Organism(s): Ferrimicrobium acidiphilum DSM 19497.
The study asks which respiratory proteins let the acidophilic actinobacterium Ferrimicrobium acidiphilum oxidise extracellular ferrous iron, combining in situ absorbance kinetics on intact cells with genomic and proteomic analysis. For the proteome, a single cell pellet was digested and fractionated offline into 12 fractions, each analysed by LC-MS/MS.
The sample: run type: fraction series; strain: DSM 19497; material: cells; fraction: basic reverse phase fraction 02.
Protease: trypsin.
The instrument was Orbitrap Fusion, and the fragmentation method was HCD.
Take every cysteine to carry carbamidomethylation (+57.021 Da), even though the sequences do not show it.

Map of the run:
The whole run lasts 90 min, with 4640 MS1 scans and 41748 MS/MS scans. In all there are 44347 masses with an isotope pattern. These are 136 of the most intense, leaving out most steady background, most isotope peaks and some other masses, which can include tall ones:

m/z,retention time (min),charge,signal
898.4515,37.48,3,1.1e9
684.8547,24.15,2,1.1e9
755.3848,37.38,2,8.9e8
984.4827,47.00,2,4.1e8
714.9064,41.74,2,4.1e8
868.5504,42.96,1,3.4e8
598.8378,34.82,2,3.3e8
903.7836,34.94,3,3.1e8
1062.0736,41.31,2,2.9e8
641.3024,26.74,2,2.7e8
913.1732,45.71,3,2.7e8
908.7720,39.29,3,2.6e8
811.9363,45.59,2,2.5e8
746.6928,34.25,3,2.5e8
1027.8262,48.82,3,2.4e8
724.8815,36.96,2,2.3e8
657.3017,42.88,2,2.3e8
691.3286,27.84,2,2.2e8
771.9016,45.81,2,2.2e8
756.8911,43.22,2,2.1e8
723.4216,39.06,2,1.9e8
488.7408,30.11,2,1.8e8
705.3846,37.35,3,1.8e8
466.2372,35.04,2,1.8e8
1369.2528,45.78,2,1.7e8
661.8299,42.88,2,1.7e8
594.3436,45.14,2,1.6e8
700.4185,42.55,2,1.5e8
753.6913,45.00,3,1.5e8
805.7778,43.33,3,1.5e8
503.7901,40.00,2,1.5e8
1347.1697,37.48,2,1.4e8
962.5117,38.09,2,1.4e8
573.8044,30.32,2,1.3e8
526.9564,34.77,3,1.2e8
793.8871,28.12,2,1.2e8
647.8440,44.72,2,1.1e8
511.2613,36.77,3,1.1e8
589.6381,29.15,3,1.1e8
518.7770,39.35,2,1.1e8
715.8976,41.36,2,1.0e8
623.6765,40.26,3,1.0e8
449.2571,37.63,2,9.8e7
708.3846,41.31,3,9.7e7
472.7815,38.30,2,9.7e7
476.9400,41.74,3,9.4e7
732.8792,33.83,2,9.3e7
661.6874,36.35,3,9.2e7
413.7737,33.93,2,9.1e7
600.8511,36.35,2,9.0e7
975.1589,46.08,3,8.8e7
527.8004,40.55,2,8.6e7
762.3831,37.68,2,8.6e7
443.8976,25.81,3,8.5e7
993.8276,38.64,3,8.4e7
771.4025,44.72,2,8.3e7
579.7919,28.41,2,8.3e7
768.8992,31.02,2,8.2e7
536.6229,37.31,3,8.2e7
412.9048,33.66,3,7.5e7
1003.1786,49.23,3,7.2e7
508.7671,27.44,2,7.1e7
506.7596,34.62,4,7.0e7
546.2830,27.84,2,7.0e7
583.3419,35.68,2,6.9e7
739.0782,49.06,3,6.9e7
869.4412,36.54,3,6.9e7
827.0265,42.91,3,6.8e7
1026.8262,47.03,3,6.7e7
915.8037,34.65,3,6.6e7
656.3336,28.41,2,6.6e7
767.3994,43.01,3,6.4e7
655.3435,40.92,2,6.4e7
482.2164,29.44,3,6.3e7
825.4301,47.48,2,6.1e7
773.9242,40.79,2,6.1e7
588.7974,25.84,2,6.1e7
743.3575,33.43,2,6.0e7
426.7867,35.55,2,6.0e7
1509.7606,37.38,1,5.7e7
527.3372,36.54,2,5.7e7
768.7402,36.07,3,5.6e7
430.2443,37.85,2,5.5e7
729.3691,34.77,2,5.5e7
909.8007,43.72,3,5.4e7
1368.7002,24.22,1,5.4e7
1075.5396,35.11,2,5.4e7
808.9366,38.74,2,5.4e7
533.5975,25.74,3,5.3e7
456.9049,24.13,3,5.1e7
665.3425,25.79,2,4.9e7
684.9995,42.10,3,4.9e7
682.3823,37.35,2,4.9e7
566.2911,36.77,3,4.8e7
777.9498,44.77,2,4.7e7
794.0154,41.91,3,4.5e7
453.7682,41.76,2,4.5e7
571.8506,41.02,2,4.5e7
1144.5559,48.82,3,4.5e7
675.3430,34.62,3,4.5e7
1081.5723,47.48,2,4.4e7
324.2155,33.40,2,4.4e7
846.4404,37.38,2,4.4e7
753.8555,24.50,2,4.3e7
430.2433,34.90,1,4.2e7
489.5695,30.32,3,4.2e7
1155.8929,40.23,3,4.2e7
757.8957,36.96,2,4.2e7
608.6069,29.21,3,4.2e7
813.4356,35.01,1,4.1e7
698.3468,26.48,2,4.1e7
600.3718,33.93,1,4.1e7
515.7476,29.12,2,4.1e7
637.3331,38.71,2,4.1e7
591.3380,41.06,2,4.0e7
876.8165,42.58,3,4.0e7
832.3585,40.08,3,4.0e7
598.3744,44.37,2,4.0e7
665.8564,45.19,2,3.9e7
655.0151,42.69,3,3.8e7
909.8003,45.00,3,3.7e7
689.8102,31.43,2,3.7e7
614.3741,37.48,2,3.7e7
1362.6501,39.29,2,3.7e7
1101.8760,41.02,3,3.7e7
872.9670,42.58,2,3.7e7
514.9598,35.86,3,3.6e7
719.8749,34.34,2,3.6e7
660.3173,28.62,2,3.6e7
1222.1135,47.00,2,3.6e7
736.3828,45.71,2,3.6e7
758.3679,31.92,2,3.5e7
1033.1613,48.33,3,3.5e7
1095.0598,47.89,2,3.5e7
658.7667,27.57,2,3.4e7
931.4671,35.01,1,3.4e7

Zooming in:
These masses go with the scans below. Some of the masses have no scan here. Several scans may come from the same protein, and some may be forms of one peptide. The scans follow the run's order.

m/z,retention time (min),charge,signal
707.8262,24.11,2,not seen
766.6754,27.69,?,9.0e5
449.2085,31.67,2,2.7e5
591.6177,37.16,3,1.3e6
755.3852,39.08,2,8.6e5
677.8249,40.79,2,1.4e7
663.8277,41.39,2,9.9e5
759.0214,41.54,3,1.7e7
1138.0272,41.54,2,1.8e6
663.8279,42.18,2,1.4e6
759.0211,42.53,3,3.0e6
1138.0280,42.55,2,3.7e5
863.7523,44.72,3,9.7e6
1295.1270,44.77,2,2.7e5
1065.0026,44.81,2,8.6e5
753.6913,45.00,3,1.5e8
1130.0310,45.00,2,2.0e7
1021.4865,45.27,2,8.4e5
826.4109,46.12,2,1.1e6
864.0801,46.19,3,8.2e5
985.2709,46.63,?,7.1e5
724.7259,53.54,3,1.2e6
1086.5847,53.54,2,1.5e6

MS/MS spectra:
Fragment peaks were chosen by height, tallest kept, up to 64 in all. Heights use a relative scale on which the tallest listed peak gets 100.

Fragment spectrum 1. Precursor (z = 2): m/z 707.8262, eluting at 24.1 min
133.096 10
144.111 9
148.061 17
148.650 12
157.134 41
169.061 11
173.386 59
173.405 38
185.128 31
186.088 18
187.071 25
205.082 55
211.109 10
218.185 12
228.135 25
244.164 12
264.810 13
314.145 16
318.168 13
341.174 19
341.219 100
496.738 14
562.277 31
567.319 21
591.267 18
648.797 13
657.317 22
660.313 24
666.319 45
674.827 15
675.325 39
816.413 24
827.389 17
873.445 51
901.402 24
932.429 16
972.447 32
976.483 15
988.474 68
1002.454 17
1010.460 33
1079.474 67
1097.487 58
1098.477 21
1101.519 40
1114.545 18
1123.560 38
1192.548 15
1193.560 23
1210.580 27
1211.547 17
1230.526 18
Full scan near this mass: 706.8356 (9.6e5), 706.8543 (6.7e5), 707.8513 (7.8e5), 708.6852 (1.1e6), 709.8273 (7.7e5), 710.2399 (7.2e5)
Identified fragments:
| m/z | ion |
|---|---|
| 148.061 | y1 |
| 205.082 | y2 |
| 318.168 | y3 |
| 901.402 | y9 |
| 972.447 | y10 |
| 1230.526 | y12 |
| 185.128 | b2 |
| 1010.460 | b10 |
| 1097.487 | b11 |
| 1210.580 | b12 |
| 187.071 | y2-18 |
| 1079.474 | b11-18 |
| 1192.548 | b12-18 |
| 1193.560 | b12-17 |
| 157.134 | a2 |
Call: ALEEAASHNSSIGE [confident, 99%]

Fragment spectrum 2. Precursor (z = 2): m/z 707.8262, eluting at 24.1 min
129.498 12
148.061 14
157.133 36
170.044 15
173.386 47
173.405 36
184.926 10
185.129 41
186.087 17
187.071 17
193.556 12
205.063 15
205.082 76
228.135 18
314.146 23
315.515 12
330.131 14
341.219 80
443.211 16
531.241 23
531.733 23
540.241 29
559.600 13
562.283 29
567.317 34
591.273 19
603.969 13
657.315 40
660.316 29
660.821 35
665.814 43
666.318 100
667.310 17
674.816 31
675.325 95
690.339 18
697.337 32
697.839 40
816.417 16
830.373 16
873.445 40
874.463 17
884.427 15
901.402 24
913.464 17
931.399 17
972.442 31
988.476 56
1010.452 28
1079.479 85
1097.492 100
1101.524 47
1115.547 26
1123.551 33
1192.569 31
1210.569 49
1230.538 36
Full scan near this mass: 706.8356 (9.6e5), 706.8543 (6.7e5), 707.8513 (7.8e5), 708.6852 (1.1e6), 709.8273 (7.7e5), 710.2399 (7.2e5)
Same precursor as scan 1 and at about the same time. The peaks in common include that scan's b10, b11, b12, y1, y2, y9, y10 and y12.
Identified fragments:
| m/z | ion |
|---|---|
| 148.061 | y1 |
| 205.082 | y2 |
| 830.373 | y8 |
| 901.402 | y9 |
| 972.442 | y10 |
| 1230.538 | y12 |
| 185.129 | b2 |
| 443.211 | b4 |
| 1010.452 | b10 |
| 1097.492 | b11 |
| 1210.569 | b12 |
| 187.071 | y2-18 |
| 1079.479 | b11-18 |
| 540.241 | b11-18^2 |
| 1192.569 | b12-18 |
| 157.133 | a2 |
| 330.131 | internal-EEA |
Call: ALEEAASHNSSIGE [confident, 99%]

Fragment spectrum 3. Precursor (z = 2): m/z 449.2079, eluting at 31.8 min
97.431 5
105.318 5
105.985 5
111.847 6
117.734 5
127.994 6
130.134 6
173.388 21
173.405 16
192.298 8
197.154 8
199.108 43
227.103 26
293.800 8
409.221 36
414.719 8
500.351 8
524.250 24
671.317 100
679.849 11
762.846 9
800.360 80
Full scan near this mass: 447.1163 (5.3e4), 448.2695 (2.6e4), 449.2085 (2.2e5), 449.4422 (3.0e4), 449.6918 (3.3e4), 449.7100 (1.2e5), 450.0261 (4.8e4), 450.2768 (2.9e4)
Identified fragments:
| m/z | ion |
|---|---|
| 409.221 | y3 |
| 524.250 | y4 |
| 671.317 | y5 |
| 800.360 | y6 |
| 227.103 | b2 |
| 199.108 | a2 |
Call: PEFDFSR [confident, 99%]

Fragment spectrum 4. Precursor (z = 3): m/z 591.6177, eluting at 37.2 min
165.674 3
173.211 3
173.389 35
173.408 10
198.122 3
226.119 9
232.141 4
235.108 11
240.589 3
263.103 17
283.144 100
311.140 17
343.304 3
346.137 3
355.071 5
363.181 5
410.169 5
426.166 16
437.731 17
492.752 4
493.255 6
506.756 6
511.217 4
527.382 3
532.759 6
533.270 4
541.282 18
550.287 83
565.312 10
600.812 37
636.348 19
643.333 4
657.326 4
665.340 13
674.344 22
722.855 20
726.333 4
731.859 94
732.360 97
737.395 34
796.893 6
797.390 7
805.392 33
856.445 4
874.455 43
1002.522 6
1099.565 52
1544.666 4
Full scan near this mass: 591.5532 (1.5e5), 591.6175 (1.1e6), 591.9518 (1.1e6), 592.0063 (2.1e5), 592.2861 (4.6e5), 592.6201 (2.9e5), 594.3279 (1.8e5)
Identified fragments:
| m/z | ion |
|---|---|
| 232.141 | y2 |
| 565.312 | y5 |
| 636.348 | y6 |
| 737.395 | y7 |
| 874.455 | y8 |
| 437.731 | y8^2 |
| 1002.522 | y9 |
| 1099.565 | y10 |
| 550.287 | y10^2 |
| 600.812 | y11^2 |
| 674.344 | y12^2 |
| 731.859 | y13^2 |
| 805.392 | y14^2 |
| 311.140 | b2 |
| 426.166 | b3 |
| 856.445 | y8-18 |
| 492.752 | y9-18^2 |
| 541.282 | y10-18^2 |
| 665.340 | y12-18^2 |
| 722.855 | y13-18^2 |
| 283.144 | a2 |
| 226.119 | internal-PQ |
| 235.108 | internal-SF |
| 263.103 | internal-FD |
| 363.181 | internal-PQH |
| 410.169 | internal-FDF |
| 511.217 | internal-FDFT |
| 732.360 | y13^2 13C |
Call: YFDFTPQHTASFVGR [confident, 99%]

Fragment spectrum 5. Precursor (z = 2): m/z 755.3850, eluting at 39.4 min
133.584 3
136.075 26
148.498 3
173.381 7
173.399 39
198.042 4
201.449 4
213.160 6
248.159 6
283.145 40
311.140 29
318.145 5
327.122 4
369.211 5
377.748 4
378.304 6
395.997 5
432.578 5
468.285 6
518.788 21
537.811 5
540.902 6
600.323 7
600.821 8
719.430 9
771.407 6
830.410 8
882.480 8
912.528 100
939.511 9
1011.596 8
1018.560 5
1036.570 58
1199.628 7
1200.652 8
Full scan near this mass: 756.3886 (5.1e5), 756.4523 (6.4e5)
Identified fragments:
| m/z | ion |
|---|---|
| 248.159 | y2 |
| 719.430 | y7 |
| 882.480 | y8 |
| 939.511 | y9 |
| 1036.570 | y10 |
| 518.788 | y10^2 |
| 1199.628 | y11 |
| 600.323 | y11^2 |
| 311.140 | b2 |
| 1018.560 | y10-18 |
| 283.145 | a2 |
| 318.145 | internal-YPG |
| 136.075 | Y immonium |
| 600.821 | y11^2 13C |
Call: FYYPGYGVTTITK [confident, 99%]

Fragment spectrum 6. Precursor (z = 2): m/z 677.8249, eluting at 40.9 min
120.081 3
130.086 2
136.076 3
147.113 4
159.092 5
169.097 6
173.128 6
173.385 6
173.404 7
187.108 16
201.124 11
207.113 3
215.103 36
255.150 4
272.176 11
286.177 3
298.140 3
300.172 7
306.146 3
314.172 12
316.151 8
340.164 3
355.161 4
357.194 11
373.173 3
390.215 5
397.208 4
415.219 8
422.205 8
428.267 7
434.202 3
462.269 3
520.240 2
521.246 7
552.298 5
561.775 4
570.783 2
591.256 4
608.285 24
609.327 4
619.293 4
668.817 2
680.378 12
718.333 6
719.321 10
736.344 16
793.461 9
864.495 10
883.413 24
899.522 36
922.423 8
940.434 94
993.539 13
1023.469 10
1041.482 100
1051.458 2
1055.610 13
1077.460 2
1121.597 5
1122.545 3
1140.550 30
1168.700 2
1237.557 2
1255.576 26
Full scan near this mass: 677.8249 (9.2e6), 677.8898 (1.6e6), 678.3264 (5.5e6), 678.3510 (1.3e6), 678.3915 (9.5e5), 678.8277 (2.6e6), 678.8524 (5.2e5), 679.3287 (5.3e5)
Identified fragments:
| m/z | ion |
|---|---|
| 147.113 | y1 |
| 422.205 | y3 |
| 608.285 | y4 |
| 736.344 | y5 |
| 883.413 | y6 |
| 940.434 | y7 |
| 1041.482 | y8 |
| 521.246 | y8^2 |
| 1140.550 | y9 |
| 570.783 | y9^2 |
| 1255.576 | y10 |
| 215.103 | b2 |
| 314.172 | b3 |
| 415.219 | b4 |
| 130.086 | y1-17 |
| 591.256 | y4-17 |
| 719.321 | y5-17 |
| 1023.469 | y8-18 |
| 1122.545 | y9-18 |
| 561.775 | y9-18^2 |
| 1237.557 | y10-18 |
| 619.293 | y10-18^2 |
| 397.208 | b4-18 |
| 187.108 | a2 |
| 286.177 | a3 |
| 668.817 | prec-18^2 |
| 173.128 | internal-VT-28 |
| 201.124 | internal-VT |
| 298.140 | internal-DVT-18 |
| 306.146 | internal-TGF |
| 316.151 | internal-DVT |
| 373.173 | internal-DVTG |
| 434.202 | internal-TGFQ |
| 120.081 | F immonium |
| 159.092 | W immonium |
Call: VDVTGFQWGW[Dioxidation]K [tentative, 45%]; VDVTGFQW[Dioxidation]GWK [tentative, 45%]
Too few site-determining ions to place the modification firmly.

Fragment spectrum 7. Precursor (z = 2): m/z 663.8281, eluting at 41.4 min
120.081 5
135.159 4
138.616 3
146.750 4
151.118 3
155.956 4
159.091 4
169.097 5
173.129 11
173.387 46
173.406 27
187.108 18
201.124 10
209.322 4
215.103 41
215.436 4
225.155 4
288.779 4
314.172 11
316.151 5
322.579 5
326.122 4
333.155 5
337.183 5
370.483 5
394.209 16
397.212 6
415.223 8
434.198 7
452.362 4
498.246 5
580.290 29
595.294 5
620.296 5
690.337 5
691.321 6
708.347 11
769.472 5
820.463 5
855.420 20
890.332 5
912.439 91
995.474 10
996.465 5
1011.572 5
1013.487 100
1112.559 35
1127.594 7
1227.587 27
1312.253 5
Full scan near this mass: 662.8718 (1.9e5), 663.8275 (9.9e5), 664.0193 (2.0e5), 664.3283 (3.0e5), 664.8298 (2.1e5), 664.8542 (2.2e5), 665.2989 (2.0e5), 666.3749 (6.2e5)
Identified fragments:
| m/z | ion |
|---|---|
| 337.183 | y2 |
| 394.209 | y3 |
| 580.290 | y4 |
| 708.347 | y5 |
| 855.420 | y6 |
| 912.439 | y7 |
| 1013.487 | y8 |
| 1112.559 | y9 |
| 1227.587 | y10 |
| 215.103 | b2 |
| 314.172 | b3 |
| 415.223 | b4 |
| 691.321 | y5-17 |
| 995.474 | y8-18 |
| 996.465 | y8-17 |
| 498.246 | y8-18^2 |
| 397.212 | b4-18 |
| 187.108 | a2 |
| 173.129 | internal-VT-28 |
| 201.124 | internal-VT |
| 316.151 | internal-DVT |
| 333.155 | internal-GFQ |
| 120.081 | F immonium |
| 159.091 | W immonium |
Call: VDVTGFQWGW[Trp->Kynurenin]K [fairly confident, 90%]

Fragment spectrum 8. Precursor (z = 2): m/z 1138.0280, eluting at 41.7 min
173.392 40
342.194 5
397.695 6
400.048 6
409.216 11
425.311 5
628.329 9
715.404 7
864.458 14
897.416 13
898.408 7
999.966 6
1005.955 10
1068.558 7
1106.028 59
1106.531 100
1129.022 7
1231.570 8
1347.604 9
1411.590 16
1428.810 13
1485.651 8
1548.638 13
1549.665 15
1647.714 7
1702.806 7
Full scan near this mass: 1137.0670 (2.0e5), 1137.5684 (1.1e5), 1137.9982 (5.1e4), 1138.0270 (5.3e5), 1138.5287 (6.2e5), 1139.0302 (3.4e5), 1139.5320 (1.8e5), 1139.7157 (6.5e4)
Identified fragments:
| m/z | ion |
|---|---|
| 409.216 | y3 |
| 897.416 | y7 |
| 1411.590 | y11 |
| 1548.638 | y12 |
| 1647.714 | y13 |
| 628.329 | b6 |
| 864.458 | b8 |
| 1068.558 | b10 |
| 1347.604 | y11-64 |
| 1106.028 | prec-64^2 |
| 1129.022 | prec-18^2 |
| 1106.531 | prec-64^2 13C |
Call: LVSNDVVHGFYM[Oxidation]PEFDFSR [fairly confident, 90%]

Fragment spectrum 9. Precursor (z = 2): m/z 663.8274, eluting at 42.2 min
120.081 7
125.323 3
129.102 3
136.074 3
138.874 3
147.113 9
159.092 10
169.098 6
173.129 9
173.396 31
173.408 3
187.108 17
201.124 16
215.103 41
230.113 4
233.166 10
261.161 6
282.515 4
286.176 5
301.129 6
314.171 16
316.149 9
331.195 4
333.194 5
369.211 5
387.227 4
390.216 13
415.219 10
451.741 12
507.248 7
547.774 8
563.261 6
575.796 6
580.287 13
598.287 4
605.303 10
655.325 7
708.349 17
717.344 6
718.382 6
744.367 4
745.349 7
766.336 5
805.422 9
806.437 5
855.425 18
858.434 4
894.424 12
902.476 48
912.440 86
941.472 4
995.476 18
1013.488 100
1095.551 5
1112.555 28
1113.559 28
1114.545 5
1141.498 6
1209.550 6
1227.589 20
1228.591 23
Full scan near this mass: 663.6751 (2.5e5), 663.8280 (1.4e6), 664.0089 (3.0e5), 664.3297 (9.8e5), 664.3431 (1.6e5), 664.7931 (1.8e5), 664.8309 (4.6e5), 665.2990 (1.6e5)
Same precursor as scan 7. A modification may sit on another residue here, which would move the fragments between the two sites. Recurring here: that scan's b4, y4, y5, y6, y7, y8, y9 and y10.
Identified fragments:
| m/z | ion |
|---|---|
| 147.113 | y1 |
| 333.194 | y2 |
| 390.216 | y3 |
| 580.287 | y4 |
| 708.349 | y5 |
| 855.425 | y6 |
| 912.440 | y7 |
| 1013.488 | y8 |
| 507.248 | y8^2 |
| 1112.555 | y9 |
| 1227.589 | y10 |
| 215.103 | b2 |
| 314.171 | b3 |
| 415.219 | b4 |
| 129.102 | y1-18 |
| 563.261 | y4-17 |
| 995.476 | y8-18 |
| 547.774 | y9-18^2 |
| 187.108 | a2 |
| 286.176 | a3 |
| 387.227 | a4 |
| 173.129 | internal-VT-28 |
| 201.124 | internal-VT |
| 316.149 | internal-DVT |
| 120.081 | F immonium |
| 159.092 | W immonium |
| 1113.559 | y9 13C |
| 1228.591 | y10 13C |
Call: VDVTGFQW[Trp->Kynurenin]GWK [fairly confident, 90%]

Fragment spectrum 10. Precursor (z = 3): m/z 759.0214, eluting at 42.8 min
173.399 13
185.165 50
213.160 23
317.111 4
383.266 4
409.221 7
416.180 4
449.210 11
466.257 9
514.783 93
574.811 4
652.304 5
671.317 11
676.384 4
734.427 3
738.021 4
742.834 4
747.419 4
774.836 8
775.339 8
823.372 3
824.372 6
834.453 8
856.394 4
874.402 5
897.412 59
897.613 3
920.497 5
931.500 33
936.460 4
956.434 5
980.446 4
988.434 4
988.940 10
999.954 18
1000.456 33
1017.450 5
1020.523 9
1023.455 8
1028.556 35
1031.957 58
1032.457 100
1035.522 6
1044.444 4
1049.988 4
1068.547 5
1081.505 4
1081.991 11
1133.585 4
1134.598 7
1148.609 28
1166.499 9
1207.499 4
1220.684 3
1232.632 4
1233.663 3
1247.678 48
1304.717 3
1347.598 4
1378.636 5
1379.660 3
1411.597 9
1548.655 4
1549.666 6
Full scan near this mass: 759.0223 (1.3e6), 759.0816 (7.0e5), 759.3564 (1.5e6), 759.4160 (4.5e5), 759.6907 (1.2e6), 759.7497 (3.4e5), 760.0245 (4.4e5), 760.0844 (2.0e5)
Same neutral mass as scan 8, at another charge. The peaks in common include scan 8's b10, y3, y7, y11 and y12.
Identified fragments:
| m/z | ion |
|---|---|
| 409.221 | y3 |
| 671.317 | y5 |
| 897.412 | y7 |
| 449.210 | y7^2 |
| 1044.444 | y8 |
| 1207.499 | y9 |
| 1411.597 | y11 |
| 1548.655 | y12 |
| 774.836 | y12^2 |
| 824.372 | y13^2 |
| 988.434 | y16^2 |
| 1031.957 | y17^2 |
| 1081.505 | y18^2 |
| 213.160 | b2 |
| 1068.547 | b10 |
| 1378.636 | b12 |
| 980.446 | y8-64 |
| 1347.598 | y11-64 |
| 742.834 | y12-64^2 |
| 956.434 | y16-64^2 |
| 999.954 | y17-64^2 |
| 1023.455 | y17-17^2 |
| 185.165 | a2 |
| 317.111 | internal-SND |
| 416.180 | internal-VSND |
| 775.339 | y12^2 13C |
| 1000.456 | y17-64^2 13C |
| 1032.457 | y17^2 13C |
| 1549.666 | y12 13C |
Call: LVSNDVVHGFYM[Oxidation]PEFDFSR [confident, 99%]
Likely interfering peptide: IVLVDGHWVEVPPSASMLAVR [z=3] - y6 676.384, y7 747.419, y8 834.453, b8 920.497, y9 931.500, y10 1028.556, b10 1148.609, b11 1247.678

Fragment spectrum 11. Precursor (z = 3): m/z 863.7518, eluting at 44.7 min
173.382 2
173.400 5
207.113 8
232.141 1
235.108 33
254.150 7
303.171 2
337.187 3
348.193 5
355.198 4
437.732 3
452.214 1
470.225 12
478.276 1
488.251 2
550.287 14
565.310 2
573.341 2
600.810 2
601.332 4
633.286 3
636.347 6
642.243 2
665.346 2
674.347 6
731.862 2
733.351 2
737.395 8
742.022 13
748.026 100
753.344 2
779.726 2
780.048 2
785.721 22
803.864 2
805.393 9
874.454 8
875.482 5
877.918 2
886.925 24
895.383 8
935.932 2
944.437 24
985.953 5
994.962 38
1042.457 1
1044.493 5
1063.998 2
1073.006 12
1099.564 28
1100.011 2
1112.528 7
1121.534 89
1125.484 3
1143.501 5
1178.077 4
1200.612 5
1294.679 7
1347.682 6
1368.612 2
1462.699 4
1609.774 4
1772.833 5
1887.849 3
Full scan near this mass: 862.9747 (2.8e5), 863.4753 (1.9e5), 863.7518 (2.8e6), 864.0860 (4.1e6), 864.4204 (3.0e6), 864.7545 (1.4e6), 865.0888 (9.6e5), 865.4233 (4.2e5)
Compared with scan 4, this peptide measures about 816.40 Da heavier. Shared peaks include scan 4's y8, y8^2, y10, y10^2, y11^2, y12^2, y13^2 and y14^2.
Identified fragments:
| m/z | ion |
|---|---|
| 232.141 | y2 |
| 478.276 | y4 |
| 565.310 | y5 |
| 636.347 | y6 |
| 737.395 | y7 |
| 874.454 | y8 |
| 437.732 | y8^2 |
| 1099.564 | y10 |
| 550.287 | y10^2 |
| 1200.612 | y11 |
| 600.810 | y11^2 |
| 1347.682 | y12 |
| 674.347 | y12^2 |
| 1462.699 | y13 |
| 731.862 | y13^2 |
| 1609.774 | y14 |
| 805.393 | y14^2 |
| 1772.833 | y15 |
| 886.925 | y15^2 |
| 944.437 | y16^2 |
| 994.962 | y17^2 |
| 1044.493 | y18^2 |
| 1073.006 | y19^2 |
| 1121.534 | y20^2 |
| 748.026 | y20^3 |
| 1178.077 | y21^2 |
| 785.721 | y21^3 |
| 235.108 | b2 |
| 348.193 | b3 |
| 601.332 | b6 |
| 877.918 | y15-18^2 |
| 935.932 | y16-17^2 |
| 985.953 | y17-18^2 |
| 1063.998 | y19-18^2 |
| 1112.528 | y20-18^2 |
| 207.113 | a2 |
| 573.341 | a6 |
| 254.150 | internal-PGV |
| 355.198 | internal-PGVT |
| 470.225 | internal-PGVTN[Deamidated] |
| 633.286 | internal-PGVTN[Deamidated]Y |
Call: YALPGVTN[Deamidated]YFDFTPQHTASFVGR [confident, 99%]

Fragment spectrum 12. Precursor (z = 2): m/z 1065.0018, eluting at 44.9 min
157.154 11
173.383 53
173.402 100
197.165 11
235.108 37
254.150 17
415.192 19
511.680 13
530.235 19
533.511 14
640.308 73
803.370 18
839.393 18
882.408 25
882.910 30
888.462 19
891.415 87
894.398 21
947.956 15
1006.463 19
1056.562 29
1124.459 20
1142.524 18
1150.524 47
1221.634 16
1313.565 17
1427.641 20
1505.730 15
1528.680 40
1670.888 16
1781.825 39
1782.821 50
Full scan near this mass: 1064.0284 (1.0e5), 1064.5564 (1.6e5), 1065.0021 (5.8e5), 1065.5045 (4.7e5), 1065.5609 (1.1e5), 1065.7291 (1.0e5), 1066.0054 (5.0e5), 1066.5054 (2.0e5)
Relative to scan 11, this peptide measures about 460.24 Da lighter. Recurring here: that scan's b2. Shifted by that mass, divided by the ion's charge: that scan's y20^2 to 891.415 (y16^2 here), y21^2 to 947.956 (y17^2 here).
Identified fragments:
| m/z | ion |
|---|---|
| 415.192 | y4 |
| 640.308 | y6 |
| 1150.524 | y10 |
| 1427.641 | y12 |
| 1528.680 | y13 |
| 1781.825 | y16 |
| 891.415 | y16^2 |
| 947.956 | y17^2 |
| 235.108 | b2 |
| 882.408 | y16-18^2 |
| 882.910 | y16-17^2 |
| 254.150 | internal-PGV |
| 1782.821 | y16 13C |
Call: YALPGVTNYFDFTPQHTAS [fairly confident, 90%]

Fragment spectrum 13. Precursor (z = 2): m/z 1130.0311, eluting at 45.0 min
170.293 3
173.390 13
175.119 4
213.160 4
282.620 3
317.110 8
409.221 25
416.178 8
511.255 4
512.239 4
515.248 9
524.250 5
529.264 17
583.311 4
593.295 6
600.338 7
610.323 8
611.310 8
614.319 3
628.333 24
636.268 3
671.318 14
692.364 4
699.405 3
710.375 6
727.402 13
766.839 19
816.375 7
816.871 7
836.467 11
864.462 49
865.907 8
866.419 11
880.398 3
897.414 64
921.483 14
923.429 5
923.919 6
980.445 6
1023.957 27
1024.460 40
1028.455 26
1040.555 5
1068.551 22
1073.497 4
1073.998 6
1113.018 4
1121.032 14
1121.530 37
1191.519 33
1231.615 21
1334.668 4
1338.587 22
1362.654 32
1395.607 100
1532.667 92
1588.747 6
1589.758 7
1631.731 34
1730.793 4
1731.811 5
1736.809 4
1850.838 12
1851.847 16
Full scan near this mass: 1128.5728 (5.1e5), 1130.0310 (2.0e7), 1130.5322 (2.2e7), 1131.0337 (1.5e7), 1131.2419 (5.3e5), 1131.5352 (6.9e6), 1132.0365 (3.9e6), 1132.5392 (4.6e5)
Against scan 8, the neutral mass is about 15.99 Da lighter. Recurring here: that scan's b6, b8, b10, y3 and y7. Shifted by that mass: that scan's y11 to 1395.607, y12 to 1532.667, y13 to 1631.731.
Identified fragments:
| m/z | ion |
|---|---|
| 175.119 | y1 |
| 409.221 | y3 |
| 524.250 | y4 |
| 671.318 | y5 |
| 897.414 | y7 |
| 1028.455 | y8 |
| 1191.519 | y9 |
| 1338.587 | y10 |
| 1395.607 | y11 |
| 1532.667 | y12 |
| 766.839 | y12^2 |
| 1631.731 | y13 |
| 816.375 | y13^2 |
| 1730.793 | y14 |
| 865.907 | y14^2 |
| 923.429 | y15^2 |
| 980.445 | y16^2 |
| 1023.957 | y17^2 |
| 1073.497 | y18^2 |
| 213.160 | b2 |
| 529.264 | b5 |
| 628.333 | b6 |
| 727.402 | b7 |
| 864.462 | b8 |
| 921.483 | b9 |
| 1068.551 | b10 |
| 1231.615 | b11 |
| 1362.654 | b12 |
| 1588.747 | b14 |
| 1850.838 | b16 |
| 511.255 | b5-18 |
| 512.239 | b5-17 |
| 610.323 | b6-18 |
| 611.310 | b6-17 |
| 710.375 | b7-17 |
| 600.338 | a6 |
| 699.405 | a7 |
| 836.467 | a8 |
| 1040.555 | a10 |
| 1334.668 | a12 |
| 1121.032 | prec-18^2 |
| 1121.530 | prec-17^2 |
| 317.110 | internal-SND |
| 416.178 | internal-VSND |
| 636.268 | internal-PEFDF |
| 816.871 | y13^2 13C |
| 1024.460 | y17^2 13C |
| 1073.998 | y18^2 13C |
| 1589.758 | b14 13C |
| 1731.811 | y14 13C |
| 1851.847 | b16 13C |
Call: LVSNDVVHGFYMPEFDFSR [confident, 99%]

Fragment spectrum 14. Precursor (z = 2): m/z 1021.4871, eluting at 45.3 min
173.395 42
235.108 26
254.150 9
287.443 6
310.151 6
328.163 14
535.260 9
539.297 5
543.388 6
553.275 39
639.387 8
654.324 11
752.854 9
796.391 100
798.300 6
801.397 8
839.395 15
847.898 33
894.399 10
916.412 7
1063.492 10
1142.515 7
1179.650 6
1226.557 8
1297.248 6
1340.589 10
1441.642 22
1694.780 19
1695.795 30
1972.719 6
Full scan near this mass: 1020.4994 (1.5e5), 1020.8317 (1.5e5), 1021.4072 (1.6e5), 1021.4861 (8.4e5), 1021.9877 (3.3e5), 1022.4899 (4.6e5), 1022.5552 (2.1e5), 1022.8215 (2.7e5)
Compared with scan 12, this peptide measures about 87.03 Da lighter. Recurring here: that scan's b2. Shifted by that mass: scan 12's y4 to 328.163 (y3 here), y6 to 553.275 (y5 here), y10 to 1063.492 (y9 here), y12 to 1340.589 (y11 here), y13 to 1441.642 (y12 here).
Identified fragments:
| m/z | ion |
|---|---|
| 328.163 | y3 |
| 553.275 | y5 |
| 654.324 | y6 |
| 801.397 | y7 |
| 916.412 | y8 |
| 1063.492 | y9 |
| 1226.557 | y10 |
| 1340.589 | y11 |
| 1441.642 | y12 |
| 1694.780 | y15 |
| 847.898 | y15^2 |
| 235.108 | b2 |
| 310.151 | y3-18 |
| 535.260 | y5-18 |
| 839.395 | y15-17^2 |
| 254.150 | internal-PGV |
| 1695.795 | y15 13C |
Call: YALPGVTNYFDFTPQHTA [confident, 99%]

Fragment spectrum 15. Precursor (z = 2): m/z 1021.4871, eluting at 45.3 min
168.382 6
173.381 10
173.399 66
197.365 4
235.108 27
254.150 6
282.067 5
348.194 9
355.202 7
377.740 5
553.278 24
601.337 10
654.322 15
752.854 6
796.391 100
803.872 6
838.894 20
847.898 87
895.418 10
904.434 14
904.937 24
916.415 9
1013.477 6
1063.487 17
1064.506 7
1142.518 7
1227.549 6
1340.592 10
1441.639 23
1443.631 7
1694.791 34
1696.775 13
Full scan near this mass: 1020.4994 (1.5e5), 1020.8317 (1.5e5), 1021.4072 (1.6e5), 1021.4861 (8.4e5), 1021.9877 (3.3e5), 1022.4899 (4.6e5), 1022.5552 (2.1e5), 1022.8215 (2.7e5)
The same precursor as scan 14 and at about the same time. Shared peaks include scan 14's y5, y6, y8, y9, y11, y12, y15 and y15^2.
Identified fragments:
| m/z | ion |
|---|---|
| 553.278 | y5 |
| 654.322 | y6 |
| 916.415 | y8 |
| 1063.487 | y9 |
| 1340.592 | y11 |
| 1441.639 | y12 |
| 1694.791 | y15 |
| 847.898 | y15^2 |
| 904.434 | y16^2 |
| 235.108 | b2 |
| 348.194 | b3 |
| 601.337 | b6 |
| 838.894 | y15-18^2 |
| 254.150 | internal-PGV |
| 904.937 | y16^2 13C |
Call: YALPGVTNYFDFTPQHTA [fairly confident, 90%]

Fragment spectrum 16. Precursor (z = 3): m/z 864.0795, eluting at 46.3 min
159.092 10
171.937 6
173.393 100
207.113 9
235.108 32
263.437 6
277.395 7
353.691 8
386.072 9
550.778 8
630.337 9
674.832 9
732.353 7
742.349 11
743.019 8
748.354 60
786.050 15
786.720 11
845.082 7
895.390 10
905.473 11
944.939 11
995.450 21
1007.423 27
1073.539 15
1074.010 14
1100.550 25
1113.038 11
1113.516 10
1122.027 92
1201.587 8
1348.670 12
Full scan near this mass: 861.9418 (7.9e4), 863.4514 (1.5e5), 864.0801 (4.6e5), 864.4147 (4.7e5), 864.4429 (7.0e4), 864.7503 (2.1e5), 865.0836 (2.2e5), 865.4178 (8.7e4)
Relative to scan 11, this peptide measures about 0.98 Da heavier. The peaks in common include scan 11's b2. Shifted by that mass, divided by the ion's charge: scan 11's y10 to 1100.550, y10^2 to 550.778, y11 to 1201.587, y12 to 1348.670, y12^2 to 674.832.
Identified fragments:
| m/z | ion |
|---|---|
| 1100.550 | y10 |
| 550.778 | y10^2 |
| 1201.587 | y11 |
| 1348.670 | y12 |
| 674.832 | y12^2 |
| 732.353 | y13^2 |
| 944.939 | y16^2 |
| 995.450 | y17^2 |
| 1122.027 | y20^2 |
| 748.354 | y20^3 |
| 786.050 | y21^3 |
| 235.108 | b2 |
| 1113.038 | y20-18^2 |
| 1113.516 | y20-17^2 |
| 207.113 | a2 |
Call: YALPGVTN[Deamidated]YFDFTPQ[Deamidated]HTASFVGR [fairly confident, 85%]

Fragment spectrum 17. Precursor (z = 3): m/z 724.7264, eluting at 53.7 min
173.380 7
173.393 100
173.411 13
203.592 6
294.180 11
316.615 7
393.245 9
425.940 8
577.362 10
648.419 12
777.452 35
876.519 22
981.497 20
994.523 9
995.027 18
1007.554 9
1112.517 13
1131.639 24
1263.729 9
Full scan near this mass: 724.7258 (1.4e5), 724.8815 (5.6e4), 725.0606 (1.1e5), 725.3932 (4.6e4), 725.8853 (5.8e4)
Identified fragments:
| m/z | ion |
|---|---|
| 294.180 | y2 |
| 393.245 | y3 |
| 577.362 | y5 |
| 648.419 | y6 |
| 777.452 | y7 |
| 876.519 | y8 |
| 1007.554 | y9 |
| 994.523 | y18^2 |
| 995.027 | y18^2 13C |
Call: IAPPLSVTQEEMVEAIAVFK [fairly confident, 90%]

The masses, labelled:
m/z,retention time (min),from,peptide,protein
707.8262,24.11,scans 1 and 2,ALEEAASHNSSIGE,davT2
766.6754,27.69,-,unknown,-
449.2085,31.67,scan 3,PEFDFSR,ctaC1
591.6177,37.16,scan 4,YFDFTPQHTASFVGR,ctaC1
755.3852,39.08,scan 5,FYYPGYGVTTITK,ctaC1
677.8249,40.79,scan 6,VDVTGFQWGW[Dioxidation]K (site uncertain),ctaC1
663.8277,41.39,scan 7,VDVTGFQWGW[Trp->Kynurenin]K,ctaC1
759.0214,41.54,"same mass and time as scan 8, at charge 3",LVSNDVVHGFYM[Oxidation]PEFDFSR,ctaC1
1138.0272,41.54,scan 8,LVSNDVVHGFYM[Oxidation]PEFDFSR,ctaC1
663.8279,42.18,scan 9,VDVTGFQW[Trp->Kynurenin]GWK,ctaC1
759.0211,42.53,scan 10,LVSNDVVHGFYM[Oxidation]PEFDFSR,ctaC1
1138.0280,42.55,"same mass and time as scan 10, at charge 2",LVSNDVVHGFYM[Oxidation]PEFDFSR,ctaC1
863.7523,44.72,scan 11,YALPGVTN[Deamidated]YFDFTPQHTASFVGR,ctaC1
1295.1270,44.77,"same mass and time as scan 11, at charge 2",YALPGVTN[Deamidated]YFDFTPQHTASFVGR,ctaC1
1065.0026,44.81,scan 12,YALPGVTNYFDFTPQHTAS,ctaC1
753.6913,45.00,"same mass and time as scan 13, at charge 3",LVSNDVVHGFYMPEFDFSR,ctaC1
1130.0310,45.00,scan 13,LVSNDVVHGFYMPEFDFSR,ctaC1
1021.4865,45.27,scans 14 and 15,YALPGVTNYFDFTPQHTA,ctaC1
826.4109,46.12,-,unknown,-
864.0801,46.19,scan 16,YALPGVTN[Deamidated]YFDFTPQ[Deamidated]HTASFVGR,ctaC1
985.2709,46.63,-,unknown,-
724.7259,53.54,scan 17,IAPPLSVTQEEMVEAIAVFK,davT2
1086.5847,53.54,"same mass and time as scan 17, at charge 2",IAPPLSVTQEEMVEAIAVFK,davT2

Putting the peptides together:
- Scans 1, 2 and 17: 2 peptides of alanine--glyoxylate transaminase (davT2, A0A0D8FY66). These scans cover residues 337-350 and 401-420 of its 428 residues.
- Scans 3, 4, 5, 6, 7, 8, 9, 10, 11, 12, 13, 14, 15 and 16: 8 peptides of Cytochrome c oxidase subunit 2 (ctaC1, A0A0D8FYN9). These scans cover residues 140-163 and 183-224 of its 258 residues.